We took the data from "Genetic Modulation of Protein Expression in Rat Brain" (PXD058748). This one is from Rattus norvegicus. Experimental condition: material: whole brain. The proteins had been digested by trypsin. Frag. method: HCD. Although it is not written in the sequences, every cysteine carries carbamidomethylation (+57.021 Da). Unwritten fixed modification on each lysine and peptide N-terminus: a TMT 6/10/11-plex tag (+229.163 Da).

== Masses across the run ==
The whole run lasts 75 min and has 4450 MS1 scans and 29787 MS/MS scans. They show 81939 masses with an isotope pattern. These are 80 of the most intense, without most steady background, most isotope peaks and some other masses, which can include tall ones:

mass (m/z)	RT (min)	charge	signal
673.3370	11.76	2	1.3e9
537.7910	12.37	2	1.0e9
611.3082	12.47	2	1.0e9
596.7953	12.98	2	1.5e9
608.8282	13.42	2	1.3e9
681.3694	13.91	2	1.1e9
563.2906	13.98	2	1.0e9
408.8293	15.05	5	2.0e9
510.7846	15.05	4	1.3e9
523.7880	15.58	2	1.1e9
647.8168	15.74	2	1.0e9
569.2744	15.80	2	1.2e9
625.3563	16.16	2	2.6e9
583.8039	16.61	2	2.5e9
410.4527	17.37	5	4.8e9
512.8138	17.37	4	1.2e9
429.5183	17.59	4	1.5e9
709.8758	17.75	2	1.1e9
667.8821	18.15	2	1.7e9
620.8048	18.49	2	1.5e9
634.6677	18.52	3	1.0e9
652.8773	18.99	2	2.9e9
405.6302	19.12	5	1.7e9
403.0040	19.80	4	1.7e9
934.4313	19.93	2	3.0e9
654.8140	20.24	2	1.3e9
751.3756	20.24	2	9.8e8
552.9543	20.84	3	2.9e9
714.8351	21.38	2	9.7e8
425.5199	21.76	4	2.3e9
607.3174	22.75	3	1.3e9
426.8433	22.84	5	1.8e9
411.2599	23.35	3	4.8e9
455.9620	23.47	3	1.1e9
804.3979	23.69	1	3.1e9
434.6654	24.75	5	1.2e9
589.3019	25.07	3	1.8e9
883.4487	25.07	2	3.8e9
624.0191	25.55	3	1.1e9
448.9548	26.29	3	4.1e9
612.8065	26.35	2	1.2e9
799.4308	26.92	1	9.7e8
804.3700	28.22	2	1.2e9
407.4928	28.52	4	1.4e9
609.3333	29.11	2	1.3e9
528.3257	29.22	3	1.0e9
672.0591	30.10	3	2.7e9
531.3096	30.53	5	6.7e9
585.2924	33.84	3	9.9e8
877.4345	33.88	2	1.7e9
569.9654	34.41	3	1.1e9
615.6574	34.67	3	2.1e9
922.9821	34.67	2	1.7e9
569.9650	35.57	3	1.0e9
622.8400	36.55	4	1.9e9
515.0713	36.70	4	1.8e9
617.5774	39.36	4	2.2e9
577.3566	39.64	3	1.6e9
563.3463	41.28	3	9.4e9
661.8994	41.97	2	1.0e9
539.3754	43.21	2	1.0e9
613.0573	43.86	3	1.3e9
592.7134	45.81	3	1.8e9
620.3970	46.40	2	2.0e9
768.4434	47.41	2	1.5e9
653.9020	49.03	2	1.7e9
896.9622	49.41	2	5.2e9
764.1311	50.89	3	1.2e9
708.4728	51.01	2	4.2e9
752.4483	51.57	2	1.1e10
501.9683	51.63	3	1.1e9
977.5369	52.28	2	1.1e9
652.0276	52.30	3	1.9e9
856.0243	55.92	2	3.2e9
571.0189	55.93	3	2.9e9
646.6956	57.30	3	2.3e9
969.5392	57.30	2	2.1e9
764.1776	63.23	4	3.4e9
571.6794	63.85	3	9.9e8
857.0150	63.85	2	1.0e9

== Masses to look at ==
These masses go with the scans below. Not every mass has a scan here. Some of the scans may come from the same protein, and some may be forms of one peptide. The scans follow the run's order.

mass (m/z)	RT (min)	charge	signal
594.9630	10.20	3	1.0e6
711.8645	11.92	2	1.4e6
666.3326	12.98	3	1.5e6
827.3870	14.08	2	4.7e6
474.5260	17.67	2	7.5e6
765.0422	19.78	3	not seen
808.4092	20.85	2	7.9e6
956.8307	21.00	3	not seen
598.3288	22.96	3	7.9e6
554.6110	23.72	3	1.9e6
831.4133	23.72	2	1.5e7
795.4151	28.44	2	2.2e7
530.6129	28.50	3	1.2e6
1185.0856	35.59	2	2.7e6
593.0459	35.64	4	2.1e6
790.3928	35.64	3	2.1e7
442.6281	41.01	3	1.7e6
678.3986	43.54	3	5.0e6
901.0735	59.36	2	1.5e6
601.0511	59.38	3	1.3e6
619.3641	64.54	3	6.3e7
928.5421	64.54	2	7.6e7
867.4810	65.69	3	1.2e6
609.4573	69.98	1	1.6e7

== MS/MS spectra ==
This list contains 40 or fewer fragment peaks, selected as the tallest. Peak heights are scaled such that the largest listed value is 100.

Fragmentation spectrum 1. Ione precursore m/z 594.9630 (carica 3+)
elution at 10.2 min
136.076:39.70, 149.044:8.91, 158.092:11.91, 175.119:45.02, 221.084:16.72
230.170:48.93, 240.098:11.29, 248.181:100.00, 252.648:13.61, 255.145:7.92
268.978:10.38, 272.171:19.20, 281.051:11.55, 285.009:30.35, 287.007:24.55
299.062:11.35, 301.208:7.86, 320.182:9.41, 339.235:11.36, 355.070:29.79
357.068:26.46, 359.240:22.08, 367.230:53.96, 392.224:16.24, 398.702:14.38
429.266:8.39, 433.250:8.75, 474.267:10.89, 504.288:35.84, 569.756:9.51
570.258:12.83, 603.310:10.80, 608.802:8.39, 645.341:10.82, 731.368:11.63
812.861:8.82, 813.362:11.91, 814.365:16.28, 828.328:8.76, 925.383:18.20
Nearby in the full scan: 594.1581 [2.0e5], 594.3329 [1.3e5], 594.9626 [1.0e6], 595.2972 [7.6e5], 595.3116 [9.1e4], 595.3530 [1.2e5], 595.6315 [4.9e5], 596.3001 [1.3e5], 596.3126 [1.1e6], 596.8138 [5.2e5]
Proposed peptide: HHYEQQQEDLAR, 99%
Fragment assignments: 136.076 = Y immonium, 158.092 = y1-NH3, 175.119 = y1, 230.170 = whole tag, 252.648 = b2++, 339.235 = a1, 359.240 = y3, 367.230 = b1, 398.702 = b4++, 474.267 = y4, 504.288 = b2, 603.310 = y5, 731.368 = y6

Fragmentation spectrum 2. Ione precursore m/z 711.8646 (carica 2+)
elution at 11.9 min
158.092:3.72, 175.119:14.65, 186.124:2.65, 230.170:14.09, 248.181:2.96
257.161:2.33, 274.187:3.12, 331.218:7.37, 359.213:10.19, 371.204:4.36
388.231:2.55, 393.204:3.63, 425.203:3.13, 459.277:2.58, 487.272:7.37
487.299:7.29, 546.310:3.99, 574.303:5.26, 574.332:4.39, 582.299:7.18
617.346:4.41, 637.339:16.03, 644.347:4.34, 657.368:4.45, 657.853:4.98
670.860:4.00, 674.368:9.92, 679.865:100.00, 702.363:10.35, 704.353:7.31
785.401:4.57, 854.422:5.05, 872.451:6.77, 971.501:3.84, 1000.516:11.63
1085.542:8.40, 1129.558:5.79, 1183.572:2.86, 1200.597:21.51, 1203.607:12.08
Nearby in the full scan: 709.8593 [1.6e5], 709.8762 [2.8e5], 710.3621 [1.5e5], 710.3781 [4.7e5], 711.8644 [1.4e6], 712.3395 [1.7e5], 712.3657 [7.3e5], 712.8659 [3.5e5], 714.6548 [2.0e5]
Proposed peptide: EQSQM[Oxidation]SVNVR, 99%
Fragment assignments: 158.092 = y1-NH3, 175.119 = y1, 230.170 = whole tag, 257.161 = y2-NH3, 274.187 = y2, 331.218 = a1, 359.213 = b1, 371.204 = y3-NH3, 388.231 = y3, 459.277 = a2, 487.272 = b2, 487.299 = y4, 546.310 = a3, 574.303 = b3, 574.332 = y5, 657.368 = y6-CH4SO, 674.368 = a4, 679.865 = p-CH4SO++, 702.363 = b4, 785.401 = b5-CH4SO, 971.501 = b7-CH4SO, 1000.516 = y9-CH4SO, 1085.542 = b8-CH4SO

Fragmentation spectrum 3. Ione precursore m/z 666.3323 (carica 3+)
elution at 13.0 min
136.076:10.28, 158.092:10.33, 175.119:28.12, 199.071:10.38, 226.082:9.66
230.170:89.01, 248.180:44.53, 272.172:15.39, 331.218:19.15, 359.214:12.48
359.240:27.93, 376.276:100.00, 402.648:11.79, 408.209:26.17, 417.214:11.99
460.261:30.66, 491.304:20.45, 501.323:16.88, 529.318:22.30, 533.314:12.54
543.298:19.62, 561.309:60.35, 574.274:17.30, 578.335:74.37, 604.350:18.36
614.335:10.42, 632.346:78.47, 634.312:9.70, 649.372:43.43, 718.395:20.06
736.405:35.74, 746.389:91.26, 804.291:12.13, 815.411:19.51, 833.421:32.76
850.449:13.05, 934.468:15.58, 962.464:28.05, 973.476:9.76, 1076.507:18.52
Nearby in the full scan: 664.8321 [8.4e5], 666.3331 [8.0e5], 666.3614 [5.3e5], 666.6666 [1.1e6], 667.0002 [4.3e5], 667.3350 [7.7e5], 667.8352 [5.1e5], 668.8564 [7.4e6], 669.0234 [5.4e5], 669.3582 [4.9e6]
Proposed peptide: TETANSENANSASDK, 99%
Fragment assignments: 230.170 = whole tag, 331.218 = b1, 376.276 = y1, 417.214 = y6-NH3++, 460.261 = b2, 491.304 = y2, 533.314 = a3, 543.298 = b3-H2O, 561.309 = b3, 574.274 = y9-NH3++, 578.335 = y3, 604.350 = a4, 614.335 = b4-H2O, 632.346 = b4, 649.372 = y4, 718.395 = y5-H2O, 736.405 = y5, 746.389 = b5, 815.411 = b6-H2O, 833.421 = b6, 850.449 = y6, 934.468 = a7, 962.464 = b7, 1076.507 = b8

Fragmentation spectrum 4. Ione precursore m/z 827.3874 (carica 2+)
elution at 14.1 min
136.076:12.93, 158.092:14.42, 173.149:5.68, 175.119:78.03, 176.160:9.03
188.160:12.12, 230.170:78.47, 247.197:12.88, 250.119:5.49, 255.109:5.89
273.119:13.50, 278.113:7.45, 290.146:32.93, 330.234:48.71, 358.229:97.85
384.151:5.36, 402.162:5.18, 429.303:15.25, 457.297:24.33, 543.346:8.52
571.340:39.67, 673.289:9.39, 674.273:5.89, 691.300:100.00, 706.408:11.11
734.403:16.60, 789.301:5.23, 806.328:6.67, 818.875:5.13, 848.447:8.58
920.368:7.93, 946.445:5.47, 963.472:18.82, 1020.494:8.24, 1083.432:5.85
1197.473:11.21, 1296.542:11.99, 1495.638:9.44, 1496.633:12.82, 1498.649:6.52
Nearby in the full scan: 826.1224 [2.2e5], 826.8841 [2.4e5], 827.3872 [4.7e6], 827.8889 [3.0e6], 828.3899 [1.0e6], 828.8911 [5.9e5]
Proposed peptide: QVNYNDGSQEDR, 99%
Fragment assignments: 136.076 = Y immonium, 158.092 = y1-NH3, 175.119 = y1, 230.170 = whole tag, 250.119 = int NY-CO, 273.119 = y2-NH3, 278.113 = int NY, 290.146 = y2, 330.234 = a1, 358.229 = b1, 402.162 = y3-NH3, 429.303 = a2, 457.297 = b2, 543.346 = a3, 571.340 = b3, 673.289 = y6-H2O, 674.273 = y6-NH3, 691.300 = y6, 706.408 = a4, 734.403 = b4, 789.301 = y7-NH3, 806.328 = y7, 818.875 = p-NH3++, 848.447 = b5, 920.368 = y8, 946.445 = b6-NH3, 963.472 = b6, 1020.494 = b7, 1083.432 = y9, 1197.473 = y10, 1296.542 = y11

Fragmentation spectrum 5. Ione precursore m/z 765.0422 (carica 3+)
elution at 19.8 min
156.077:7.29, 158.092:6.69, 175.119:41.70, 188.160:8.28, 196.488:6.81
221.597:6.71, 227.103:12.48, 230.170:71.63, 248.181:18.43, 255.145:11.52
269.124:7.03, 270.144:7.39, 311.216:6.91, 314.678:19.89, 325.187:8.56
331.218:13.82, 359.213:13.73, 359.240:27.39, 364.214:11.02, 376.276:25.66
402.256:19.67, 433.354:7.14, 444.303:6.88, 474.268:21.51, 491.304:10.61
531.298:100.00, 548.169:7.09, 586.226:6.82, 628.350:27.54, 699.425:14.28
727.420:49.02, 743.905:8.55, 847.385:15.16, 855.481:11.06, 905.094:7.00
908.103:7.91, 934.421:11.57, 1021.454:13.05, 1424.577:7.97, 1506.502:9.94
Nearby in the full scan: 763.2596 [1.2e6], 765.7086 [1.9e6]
Proposed peptide: TAEPVQASSTASSGNSDDAIR, 99%
Fragment assignments: 158.092 = y1-NH3, 175.119 = y1, 227.103 = int EP, 230.170 = whole tag, 325.187 = int PVQ, 331.218 = b1, 359.240 = y3, 402.256 = b2, 474.268 = y4, 531.298 = b3, 628.350 = b4, 699.425 = a5, 727.420 = b5, 847.385 = y8, 855.481 = b6, 934.421 = y9, 1021.454 = y10

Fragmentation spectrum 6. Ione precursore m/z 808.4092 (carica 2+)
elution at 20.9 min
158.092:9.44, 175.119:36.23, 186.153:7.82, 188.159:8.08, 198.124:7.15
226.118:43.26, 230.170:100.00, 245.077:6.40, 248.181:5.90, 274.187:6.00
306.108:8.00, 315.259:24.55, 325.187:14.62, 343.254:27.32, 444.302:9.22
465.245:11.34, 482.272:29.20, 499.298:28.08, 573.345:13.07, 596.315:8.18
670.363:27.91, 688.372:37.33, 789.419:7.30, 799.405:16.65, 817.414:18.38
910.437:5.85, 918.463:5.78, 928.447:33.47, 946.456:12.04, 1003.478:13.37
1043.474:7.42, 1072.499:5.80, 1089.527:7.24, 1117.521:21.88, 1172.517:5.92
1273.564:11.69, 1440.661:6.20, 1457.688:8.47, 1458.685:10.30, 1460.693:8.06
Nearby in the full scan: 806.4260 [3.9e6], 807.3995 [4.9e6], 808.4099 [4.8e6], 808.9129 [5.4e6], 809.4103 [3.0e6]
Proposed peptide: LTEDEEGNPQVR, 99%
Fragment assignments: 158.092 = y1-NH3, 175.119 = y1, 198.124 = int PQ-CO, 226.118 = int PQ, 230.170 = whole tag, 245.077 = int ED, 274.187 = y2, 315.259 = a1, 325.187 = int PQV, 343.254 = b1, 444.302 = b2, 482.272 = y4-NH3, 499.298 = y4, 573.345 = b3, 596.315 = y5-NH3, 670.363 = y6, 688.372 = b4, 789.419 = a5, 799.405 = y7, 817.414 = b5, 910.437 = y8-H2O, 918.463 = a6, 928.447 = y8, 946.456 = b6, 1003.478 = b7, 1043.474 = y9, 1089.527 = a8, 1117.521 = b8, 1172.517 = y10, 1273.564 = y11

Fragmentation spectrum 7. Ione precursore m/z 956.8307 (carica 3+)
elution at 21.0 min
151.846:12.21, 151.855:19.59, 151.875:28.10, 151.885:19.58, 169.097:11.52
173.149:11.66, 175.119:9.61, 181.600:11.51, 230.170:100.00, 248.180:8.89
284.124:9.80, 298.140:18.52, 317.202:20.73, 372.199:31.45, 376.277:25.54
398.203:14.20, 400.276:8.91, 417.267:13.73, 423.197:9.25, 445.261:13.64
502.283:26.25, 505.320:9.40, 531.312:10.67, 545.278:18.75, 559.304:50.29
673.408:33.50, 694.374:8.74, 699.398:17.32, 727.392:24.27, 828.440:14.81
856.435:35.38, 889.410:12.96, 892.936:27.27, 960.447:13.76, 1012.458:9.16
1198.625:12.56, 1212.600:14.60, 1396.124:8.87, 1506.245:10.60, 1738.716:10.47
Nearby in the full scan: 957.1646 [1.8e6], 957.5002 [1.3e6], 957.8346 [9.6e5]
Proposed peptide: SQGGPAEVTAAPADREEATQPAEK, 90%
Fragment assignments: 230.170 = whole tag, 284.124 = int PAD, 298.140 = int PAE, 317.202 = b1, 376.277 = y1, 398.203 = int ATQP, 417.267 = a2, 445.261 = b2, 502.283 = b3, 505.320 = y2, 531.312 = a4, 559.304 = b4, 673.408 = y4, 694.374 = y10++, 699.398 = a6, 727.392 = b6, 828.440 = a7, 856.435 = b7, 1198.625 = b11

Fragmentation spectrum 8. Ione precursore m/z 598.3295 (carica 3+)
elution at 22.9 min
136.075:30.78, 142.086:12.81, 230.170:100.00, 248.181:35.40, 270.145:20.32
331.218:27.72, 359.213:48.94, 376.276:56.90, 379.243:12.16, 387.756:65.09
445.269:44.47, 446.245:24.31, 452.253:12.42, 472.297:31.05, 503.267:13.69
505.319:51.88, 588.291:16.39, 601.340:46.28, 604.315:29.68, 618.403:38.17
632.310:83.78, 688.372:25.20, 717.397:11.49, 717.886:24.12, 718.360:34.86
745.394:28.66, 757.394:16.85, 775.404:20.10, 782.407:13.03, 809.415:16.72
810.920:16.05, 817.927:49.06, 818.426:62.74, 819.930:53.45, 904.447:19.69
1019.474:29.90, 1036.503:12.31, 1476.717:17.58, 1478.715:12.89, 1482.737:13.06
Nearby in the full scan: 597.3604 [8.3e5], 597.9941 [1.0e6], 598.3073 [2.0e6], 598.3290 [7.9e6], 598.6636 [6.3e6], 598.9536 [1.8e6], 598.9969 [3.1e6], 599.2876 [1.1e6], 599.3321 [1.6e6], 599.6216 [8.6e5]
Proposed peptide: ELESSEDRLEK, 99%
Fragment assignments: 230.170 = whole tag, 331.218 = a1, 359.213 = b1, 376.276 = y1, 379.243 = y4-NH3++, 387.756 = y4++, 445.269 = y5++, 472.297 = b2, 505.319 = y2, 588.291 = b8++, 601.340 = b3, 618.403 = y3, 688.372 = b4, 717.886 = y10++, 757.394 = b5-H2O, 775.404 = b5, 904.447 = b6, 1019.474 = b7

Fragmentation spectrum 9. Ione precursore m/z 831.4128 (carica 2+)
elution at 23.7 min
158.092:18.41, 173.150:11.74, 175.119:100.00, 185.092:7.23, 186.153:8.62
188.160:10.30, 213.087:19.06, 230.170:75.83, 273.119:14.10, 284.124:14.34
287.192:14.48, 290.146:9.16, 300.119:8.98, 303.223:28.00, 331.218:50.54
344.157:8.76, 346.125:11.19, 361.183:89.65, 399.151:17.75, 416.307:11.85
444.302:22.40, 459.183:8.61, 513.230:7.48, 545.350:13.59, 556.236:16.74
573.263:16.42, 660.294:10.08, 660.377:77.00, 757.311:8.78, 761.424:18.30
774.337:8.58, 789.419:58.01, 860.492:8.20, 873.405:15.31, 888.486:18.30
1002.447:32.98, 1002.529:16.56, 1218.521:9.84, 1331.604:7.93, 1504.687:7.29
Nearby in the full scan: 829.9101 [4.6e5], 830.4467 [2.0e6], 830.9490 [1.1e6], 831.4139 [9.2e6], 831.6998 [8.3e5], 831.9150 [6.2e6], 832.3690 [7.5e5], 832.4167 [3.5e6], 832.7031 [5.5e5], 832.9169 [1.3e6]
Proposed peptide: TLTDEVNSPDADR, 99%
Fragment assignments: 158.092 = y1-NH3, 175.119 = y1, 185.092 = int SP, 213.087 = int PD, 230.170 = whole tag, 273.119 = y2-NH3, 284.124 = int PDA, 290.146 = y2, 300.119 = int SPD, 303.223 = a1, 331.218 = b1, 344.157 = y3-NH3, 346.125 = int TDE, 361.183 = y3, 399.151 = int PDAD, 416.307 = a2, 444.302 = b2, 459.183 = y4-NH3, 545.350 = b3, 556.236 = y5-NH3, 573.263 = y5, 660.294 = y6, 660.377 = b4, 757.311 = y7-NH3, 761.424 = a5, 774.337 = y7, 789.419 = b5, 860.492 = a6, 873.405 = y8, 888.486 = b6, 1002.447 = y9, 1002.529 = b7, 1218.521 = y11, 1331.604 = y12

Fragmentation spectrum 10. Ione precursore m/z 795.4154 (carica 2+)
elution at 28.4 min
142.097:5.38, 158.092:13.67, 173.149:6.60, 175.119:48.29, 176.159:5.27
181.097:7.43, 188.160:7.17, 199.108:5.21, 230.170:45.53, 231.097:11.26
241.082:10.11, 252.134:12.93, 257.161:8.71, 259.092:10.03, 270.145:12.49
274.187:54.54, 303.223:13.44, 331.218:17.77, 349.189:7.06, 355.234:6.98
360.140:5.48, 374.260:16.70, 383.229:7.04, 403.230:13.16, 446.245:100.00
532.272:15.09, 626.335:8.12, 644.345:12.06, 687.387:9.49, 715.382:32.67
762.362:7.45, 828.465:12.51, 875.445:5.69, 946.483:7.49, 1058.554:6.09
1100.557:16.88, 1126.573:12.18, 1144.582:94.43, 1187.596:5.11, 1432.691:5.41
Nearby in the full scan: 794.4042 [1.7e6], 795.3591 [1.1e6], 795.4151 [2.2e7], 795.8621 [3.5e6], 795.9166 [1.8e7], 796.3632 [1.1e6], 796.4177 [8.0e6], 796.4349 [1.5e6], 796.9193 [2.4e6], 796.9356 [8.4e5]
Proposed peptide: TDPTALTEEEVR, 99%
Fragment assignments: 158.092 = y1-NH3, 175.119 = y1, 181.097 = int PT-H2O, 199.108 = int PT, 230.170 = whole tag, 231.097 = int TE, 241.082 = int EE-H2O, 252.134 = int PTA-H2O, 257.161 = y2-NH3, 259.092 = int EE, 270.145 = int PTA, 274.187 = y2, 303.223 = a1, 331.218 = b1, 360.140 = int TEE, 383.229 = int PTAL, 403.230 = y3, 446.245 = b2, 532.272 = y4, 626.335 = b4-H2O, 644.345 = b4, 687.387 = a5, 715.382 = b5, 762.362 = y6, 828.465 = b6, 875.445 = y7, 946.483 = y8, 1058.554 = b8, 1126.573 = y10-H2O, 1144.582 = y10, 1187.596 = b9

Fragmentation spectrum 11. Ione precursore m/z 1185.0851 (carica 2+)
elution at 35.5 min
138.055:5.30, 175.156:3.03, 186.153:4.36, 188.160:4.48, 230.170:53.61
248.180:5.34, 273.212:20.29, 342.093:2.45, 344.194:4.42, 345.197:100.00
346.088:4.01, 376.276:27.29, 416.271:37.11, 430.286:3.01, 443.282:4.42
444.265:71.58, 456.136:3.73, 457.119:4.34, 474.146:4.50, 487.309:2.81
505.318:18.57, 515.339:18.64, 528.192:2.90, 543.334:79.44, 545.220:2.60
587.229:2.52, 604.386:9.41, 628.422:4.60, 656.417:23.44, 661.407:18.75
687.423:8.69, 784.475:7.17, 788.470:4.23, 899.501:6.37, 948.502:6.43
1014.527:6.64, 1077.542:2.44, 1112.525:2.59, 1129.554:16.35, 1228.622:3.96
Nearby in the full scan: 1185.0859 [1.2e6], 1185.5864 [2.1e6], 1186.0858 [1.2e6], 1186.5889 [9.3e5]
Proposed peptide: DVVIQDDDVECTM[Oxidation]VEK, 99%
Fragment assignments: 230.170 = whole tag, 345.197 = b1, 346.088 = int DDD, 376.276 = y1, 416.271 = a2, 444.265 = b2, 474.146 = int QDDD, 487.309 = y2-H2O, 505.318 = y2, 515.339 = a3, 543.334 = b3, 604.386 = y3, 628.422 = a4, 656.417 = b4, 687.423 = y4-CH4SO, 784.475 = b5, 788.470 = y5-CH4SO, 899.501 = b6, 948.502 = y6-CH4SO, 1014.527 = b7, 1077.542 = y7-CH4SO, 1112.525 = b8-NH3, 1129.554 = b8, 1228.622 = b9

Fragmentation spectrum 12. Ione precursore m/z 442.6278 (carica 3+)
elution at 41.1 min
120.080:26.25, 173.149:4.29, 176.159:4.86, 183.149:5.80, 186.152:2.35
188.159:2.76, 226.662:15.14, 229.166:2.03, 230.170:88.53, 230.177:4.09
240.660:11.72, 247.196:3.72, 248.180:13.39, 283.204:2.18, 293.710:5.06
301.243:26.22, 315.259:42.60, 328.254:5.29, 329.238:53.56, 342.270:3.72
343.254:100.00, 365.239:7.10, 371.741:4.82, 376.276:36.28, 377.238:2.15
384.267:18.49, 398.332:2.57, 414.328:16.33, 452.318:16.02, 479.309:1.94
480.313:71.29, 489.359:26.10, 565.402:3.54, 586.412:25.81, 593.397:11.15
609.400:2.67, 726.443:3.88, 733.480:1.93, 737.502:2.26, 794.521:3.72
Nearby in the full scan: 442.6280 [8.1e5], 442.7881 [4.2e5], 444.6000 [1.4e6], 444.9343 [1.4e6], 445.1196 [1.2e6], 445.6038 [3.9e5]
Proposed peptide: LHLFPLK, 98%
Fragment assignments: 120.080 = F immonium, 230.170 = whole tag, 240.660 = b2++, 293.710 = y3++, 315.259 = a1, 343.254 = b1, 376.276 = y1, 452.318 = a2, 480.313 = b2, 489.359 = y2, 565.402 = a3, 586.412 = y3, 593.397 = b3, 733.480 = y4

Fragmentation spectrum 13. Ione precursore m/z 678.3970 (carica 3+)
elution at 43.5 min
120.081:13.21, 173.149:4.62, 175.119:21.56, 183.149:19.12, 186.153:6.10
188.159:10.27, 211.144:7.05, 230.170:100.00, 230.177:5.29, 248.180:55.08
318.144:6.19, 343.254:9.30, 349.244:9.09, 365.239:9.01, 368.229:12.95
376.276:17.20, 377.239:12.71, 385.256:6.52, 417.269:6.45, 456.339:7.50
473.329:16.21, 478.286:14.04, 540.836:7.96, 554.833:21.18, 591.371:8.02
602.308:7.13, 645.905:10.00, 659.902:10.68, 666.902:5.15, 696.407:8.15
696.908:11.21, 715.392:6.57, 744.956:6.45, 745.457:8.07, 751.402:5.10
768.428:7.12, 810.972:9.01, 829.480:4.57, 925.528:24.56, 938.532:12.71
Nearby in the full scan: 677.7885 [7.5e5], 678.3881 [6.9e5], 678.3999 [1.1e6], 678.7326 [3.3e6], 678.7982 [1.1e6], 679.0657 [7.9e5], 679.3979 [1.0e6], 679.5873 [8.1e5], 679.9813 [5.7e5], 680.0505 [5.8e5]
Proposed peptide: FTICKPLLGCPIR, 99%
Fragment assignments: 120.081 = F immonium, 175.119 = y1, 230.170 = whole tag, 349.244 = a1, 368.229 = y3-NH3, 377.239 = b1, 385.256 = y3, 478.286 = b2, 554.833 = b5++, 591.371 = b3, 602.308 = y5, 659.902 = b7++, 715.392 = y6, 744.956 = b9++, 745.457 = b9++ isotope, 751.402 = b4, 925.528 = y8

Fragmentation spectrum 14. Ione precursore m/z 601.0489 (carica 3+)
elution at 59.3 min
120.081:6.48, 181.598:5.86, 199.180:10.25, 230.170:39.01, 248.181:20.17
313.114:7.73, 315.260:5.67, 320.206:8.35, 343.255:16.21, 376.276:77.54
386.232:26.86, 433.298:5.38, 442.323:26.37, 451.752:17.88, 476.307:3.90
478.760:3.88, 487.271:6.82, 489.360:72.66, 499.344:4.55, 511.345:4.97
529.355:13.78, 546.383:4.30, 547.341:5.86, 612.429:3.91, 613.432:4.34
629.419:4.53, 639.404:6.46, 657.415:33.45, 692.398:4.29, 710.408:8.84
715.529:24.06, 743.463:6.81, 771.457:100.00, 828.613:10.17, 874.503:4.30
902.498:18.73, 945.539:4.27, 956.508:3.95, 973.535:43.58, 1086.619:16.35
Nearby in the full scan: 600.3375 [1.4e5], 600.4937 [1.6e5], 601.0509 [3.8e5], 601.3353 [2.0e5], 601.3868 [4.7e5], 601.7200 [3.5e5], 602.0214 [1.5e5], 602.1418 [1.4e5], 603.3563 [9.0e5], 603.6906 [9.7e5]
Proposed peptide: LVSQNMALILLK, 99%
Fragment assignments: 230.170 = whole tag, 315.260 = a1, 343.255 = b1, 376.276 = y1, 442.323 = b2, 489.360 = y2, 511.345 = b3-H2O, 529.355 = b3, 629.419 = a4, 639.404 = b4-H2O, 657.415 = b4, 715.529 = y4, 743.463 = a5, 771.457 = b5, 828.613 = y5, 874.503 = a6, 902.498 = b6, 945.539 = a7, 956.508 = b7-NH3, 973.535 = b7, 1086.619 = b8

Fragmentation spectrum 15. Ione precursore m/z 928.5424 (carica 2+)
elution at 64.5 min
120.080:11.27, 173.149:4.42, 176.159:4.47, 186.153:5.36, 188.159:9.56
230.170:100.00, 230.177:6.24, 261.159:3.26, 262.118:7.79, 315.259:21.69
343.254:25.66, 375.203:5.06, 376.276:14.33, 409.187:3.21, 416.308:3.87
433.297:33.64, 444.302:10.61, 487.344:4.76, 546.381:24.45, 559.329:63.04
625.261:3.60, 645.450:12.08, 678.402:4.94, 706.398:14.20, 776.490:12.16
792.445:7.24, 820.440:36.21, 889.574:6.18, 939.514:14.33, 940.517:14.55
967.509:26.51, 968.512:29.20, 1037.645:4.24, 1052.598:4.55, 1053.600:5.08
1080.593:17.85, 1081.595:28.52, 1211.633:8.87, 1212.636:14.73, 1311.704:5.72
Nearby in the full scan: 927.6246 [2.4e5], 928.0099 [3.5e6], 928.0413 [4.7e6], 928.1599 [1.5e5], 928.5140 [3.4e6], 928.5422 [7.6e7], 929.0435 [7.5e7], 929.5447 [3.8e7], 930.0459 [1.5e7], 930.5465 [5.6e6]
Proposed peptide: LTDFNFLMVLGK, 99%
Fragment assignments: 120.080 = F immonium, 230.170 = whole tag, 261.159 = int FL, 262.118 = int FN, 315.259 = a1, 343.254 = b1, 375.203 = int NFL, 376.276 = y1, 409.187 = int FNF, 416.308 = a2, 433.297 = y2, 444.302 = b2, 546.381 = y3, 559.329 = b3, 645.450 = y4, 678.402 = a4, 706.398 = b4, 776.490 = y5, 792.445 = a5, 820.440 = b5, 889.574 = y6, 939.514 = a6, 940.517 = a6 isotope, 967.509 = b6, 968.512 = b6 isotope, 1052.598 = a7, 1053.600 = a7 isotope, 1080.593 = b7, 1211.633 = b8

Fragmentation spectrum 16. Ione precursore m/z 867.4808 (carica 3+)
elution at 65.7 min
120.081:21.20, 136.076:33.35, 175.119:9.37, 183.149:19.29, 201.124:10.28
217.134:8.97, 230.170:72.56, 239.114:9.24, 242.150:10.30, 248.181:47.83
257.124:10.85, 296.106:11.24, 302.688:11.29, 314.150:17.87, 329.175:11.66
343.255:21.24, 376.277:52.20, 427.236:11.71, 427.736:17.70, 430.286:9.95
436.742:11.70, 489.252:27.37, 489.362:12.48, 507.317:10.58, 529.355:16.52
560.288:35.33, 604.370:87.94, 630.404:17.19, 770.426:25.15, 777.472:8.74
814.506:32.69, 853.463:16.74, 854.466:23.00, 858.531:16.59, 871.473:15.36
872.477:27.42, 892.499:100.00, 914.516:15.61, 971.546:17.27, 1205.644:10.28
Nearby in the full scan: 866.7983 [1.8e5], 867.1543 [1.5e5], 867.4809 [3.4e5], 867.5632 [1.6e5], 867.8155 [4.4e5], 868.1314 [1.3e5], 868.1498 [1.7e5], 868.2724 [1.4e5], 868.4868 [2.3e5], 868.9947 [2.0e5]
Proposed peptide: ISVTFDPFCYLTLPLPMK, 99%
Fragment assignments: 120.081 = F immonium, 136.076 = Y immonium, 201.124 = int VT, 230.170 = whole tag, 302.688 = y3++, 343.255 = b1, 376.277 = y1, 430.286 = b2, 507.317 = y2, 529.355 = b3, 604.370 = y3, 630.404 = b4, 777.472 = b5, 814.506 = y5, 892.499 = b6, 971.546 = b7-H2O

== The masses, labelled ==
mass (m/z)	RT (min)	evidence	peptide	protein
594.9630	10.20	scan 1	HHYEQQQEDLAR	Chd4
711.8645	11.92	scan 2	EQSQM[Oxidation]SVNVR	Tars2
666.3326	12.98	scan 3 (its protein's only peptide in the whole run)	TETANSENANSASDK	Bend6 (rests on one peptide)
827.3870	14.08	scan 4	QVNYNDGSQEDR	Chd4
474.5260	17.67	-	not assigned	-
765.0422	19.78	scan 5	TAEPVQASSTASSGNSDDAIR	Cux1
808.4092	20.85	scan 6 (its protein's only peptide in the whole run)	LTEDEEGNPQVR	Pdhx (rests on one peptide)
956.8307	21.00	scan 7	SQGGPAEVTAAPADREEATQPAEK	Cux1
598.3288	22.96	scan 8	ELESSEDRLEK	Luzp1
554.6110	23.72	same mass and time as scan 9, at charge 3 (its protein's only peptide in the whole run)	TLTDEVNSPDADR	Smarcc2 (rests on one peptide)
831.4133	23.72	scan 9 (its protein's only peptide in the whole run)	TLTDEVNSPDADR	Smarcc2 (rests on one peptide)
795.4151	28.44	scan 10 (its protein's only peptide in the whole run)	TDPTALTEEEVR	Mthfd1l (rests on one peptide)
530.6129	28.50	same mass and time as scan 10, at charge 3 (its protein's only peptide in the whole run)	TDPTALTEEEVR	Mthfd1l (rests on one peptide)
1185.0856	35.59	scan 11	DVVIQDDDVECTM[Oxidation]VEK	Prkcb1 (or a close relative)
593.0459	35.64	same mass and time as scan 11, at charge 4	DVVIQDDDVECTM[Oxidation]VEK	Prkcb1 (or a close relative)
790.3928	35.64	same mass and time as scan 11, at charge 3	DVVIQDDDVECTM[Oxidation]VEK	Prkcb1 (or a close relative)
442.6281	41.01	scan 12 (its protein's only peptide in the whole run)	LHLFPLK	Carmil3 (rests on one peptide)
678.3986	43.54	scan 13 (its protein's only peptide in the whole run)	FTICKPLLGCPIR	Sergef (rests on one peptide)
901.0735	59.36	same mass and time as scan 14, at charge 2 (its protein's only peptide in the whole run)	LVSQNMALILLK	Atp8a2 (rests on one peptide)
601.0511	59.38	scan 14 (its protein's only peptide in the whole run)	LVSQNMALILLK	Atp8a2 (rests on one peptide)
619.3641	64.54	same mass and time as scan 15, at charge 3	LTDFNFLMVLGK	Prkcb1 (or a close relative)
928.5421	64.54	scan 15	LTDFNFLMVLGK	Prkcb1 (or a close relative)
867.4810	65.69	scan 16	ISVTFDPFCYLTLPLPMK	Usp15
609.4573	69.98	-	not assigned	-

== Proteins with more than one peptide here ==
- Scans 1 and 4: 2 peptides of Chromodomain-helicase-DNA-binding protein 4 (Chd4, E9PU01). These scans cover residues 1320-1331 and 1342-1353 of its 1928 residues.
- Scans 5 and 7: 2 peptides of Homeobox protein cut-like 1 (Cux1, P53565). These scans cover residues 674-694 and 1342-1365 of its 1504 residues.
- Scans 11 and 15: 2 peptides of Protein kinase C beta type (Prkcb1, A6I8X6). These scans cover residues 210-221 and 247-262 of its 544 residues. Each could also come from a close relative.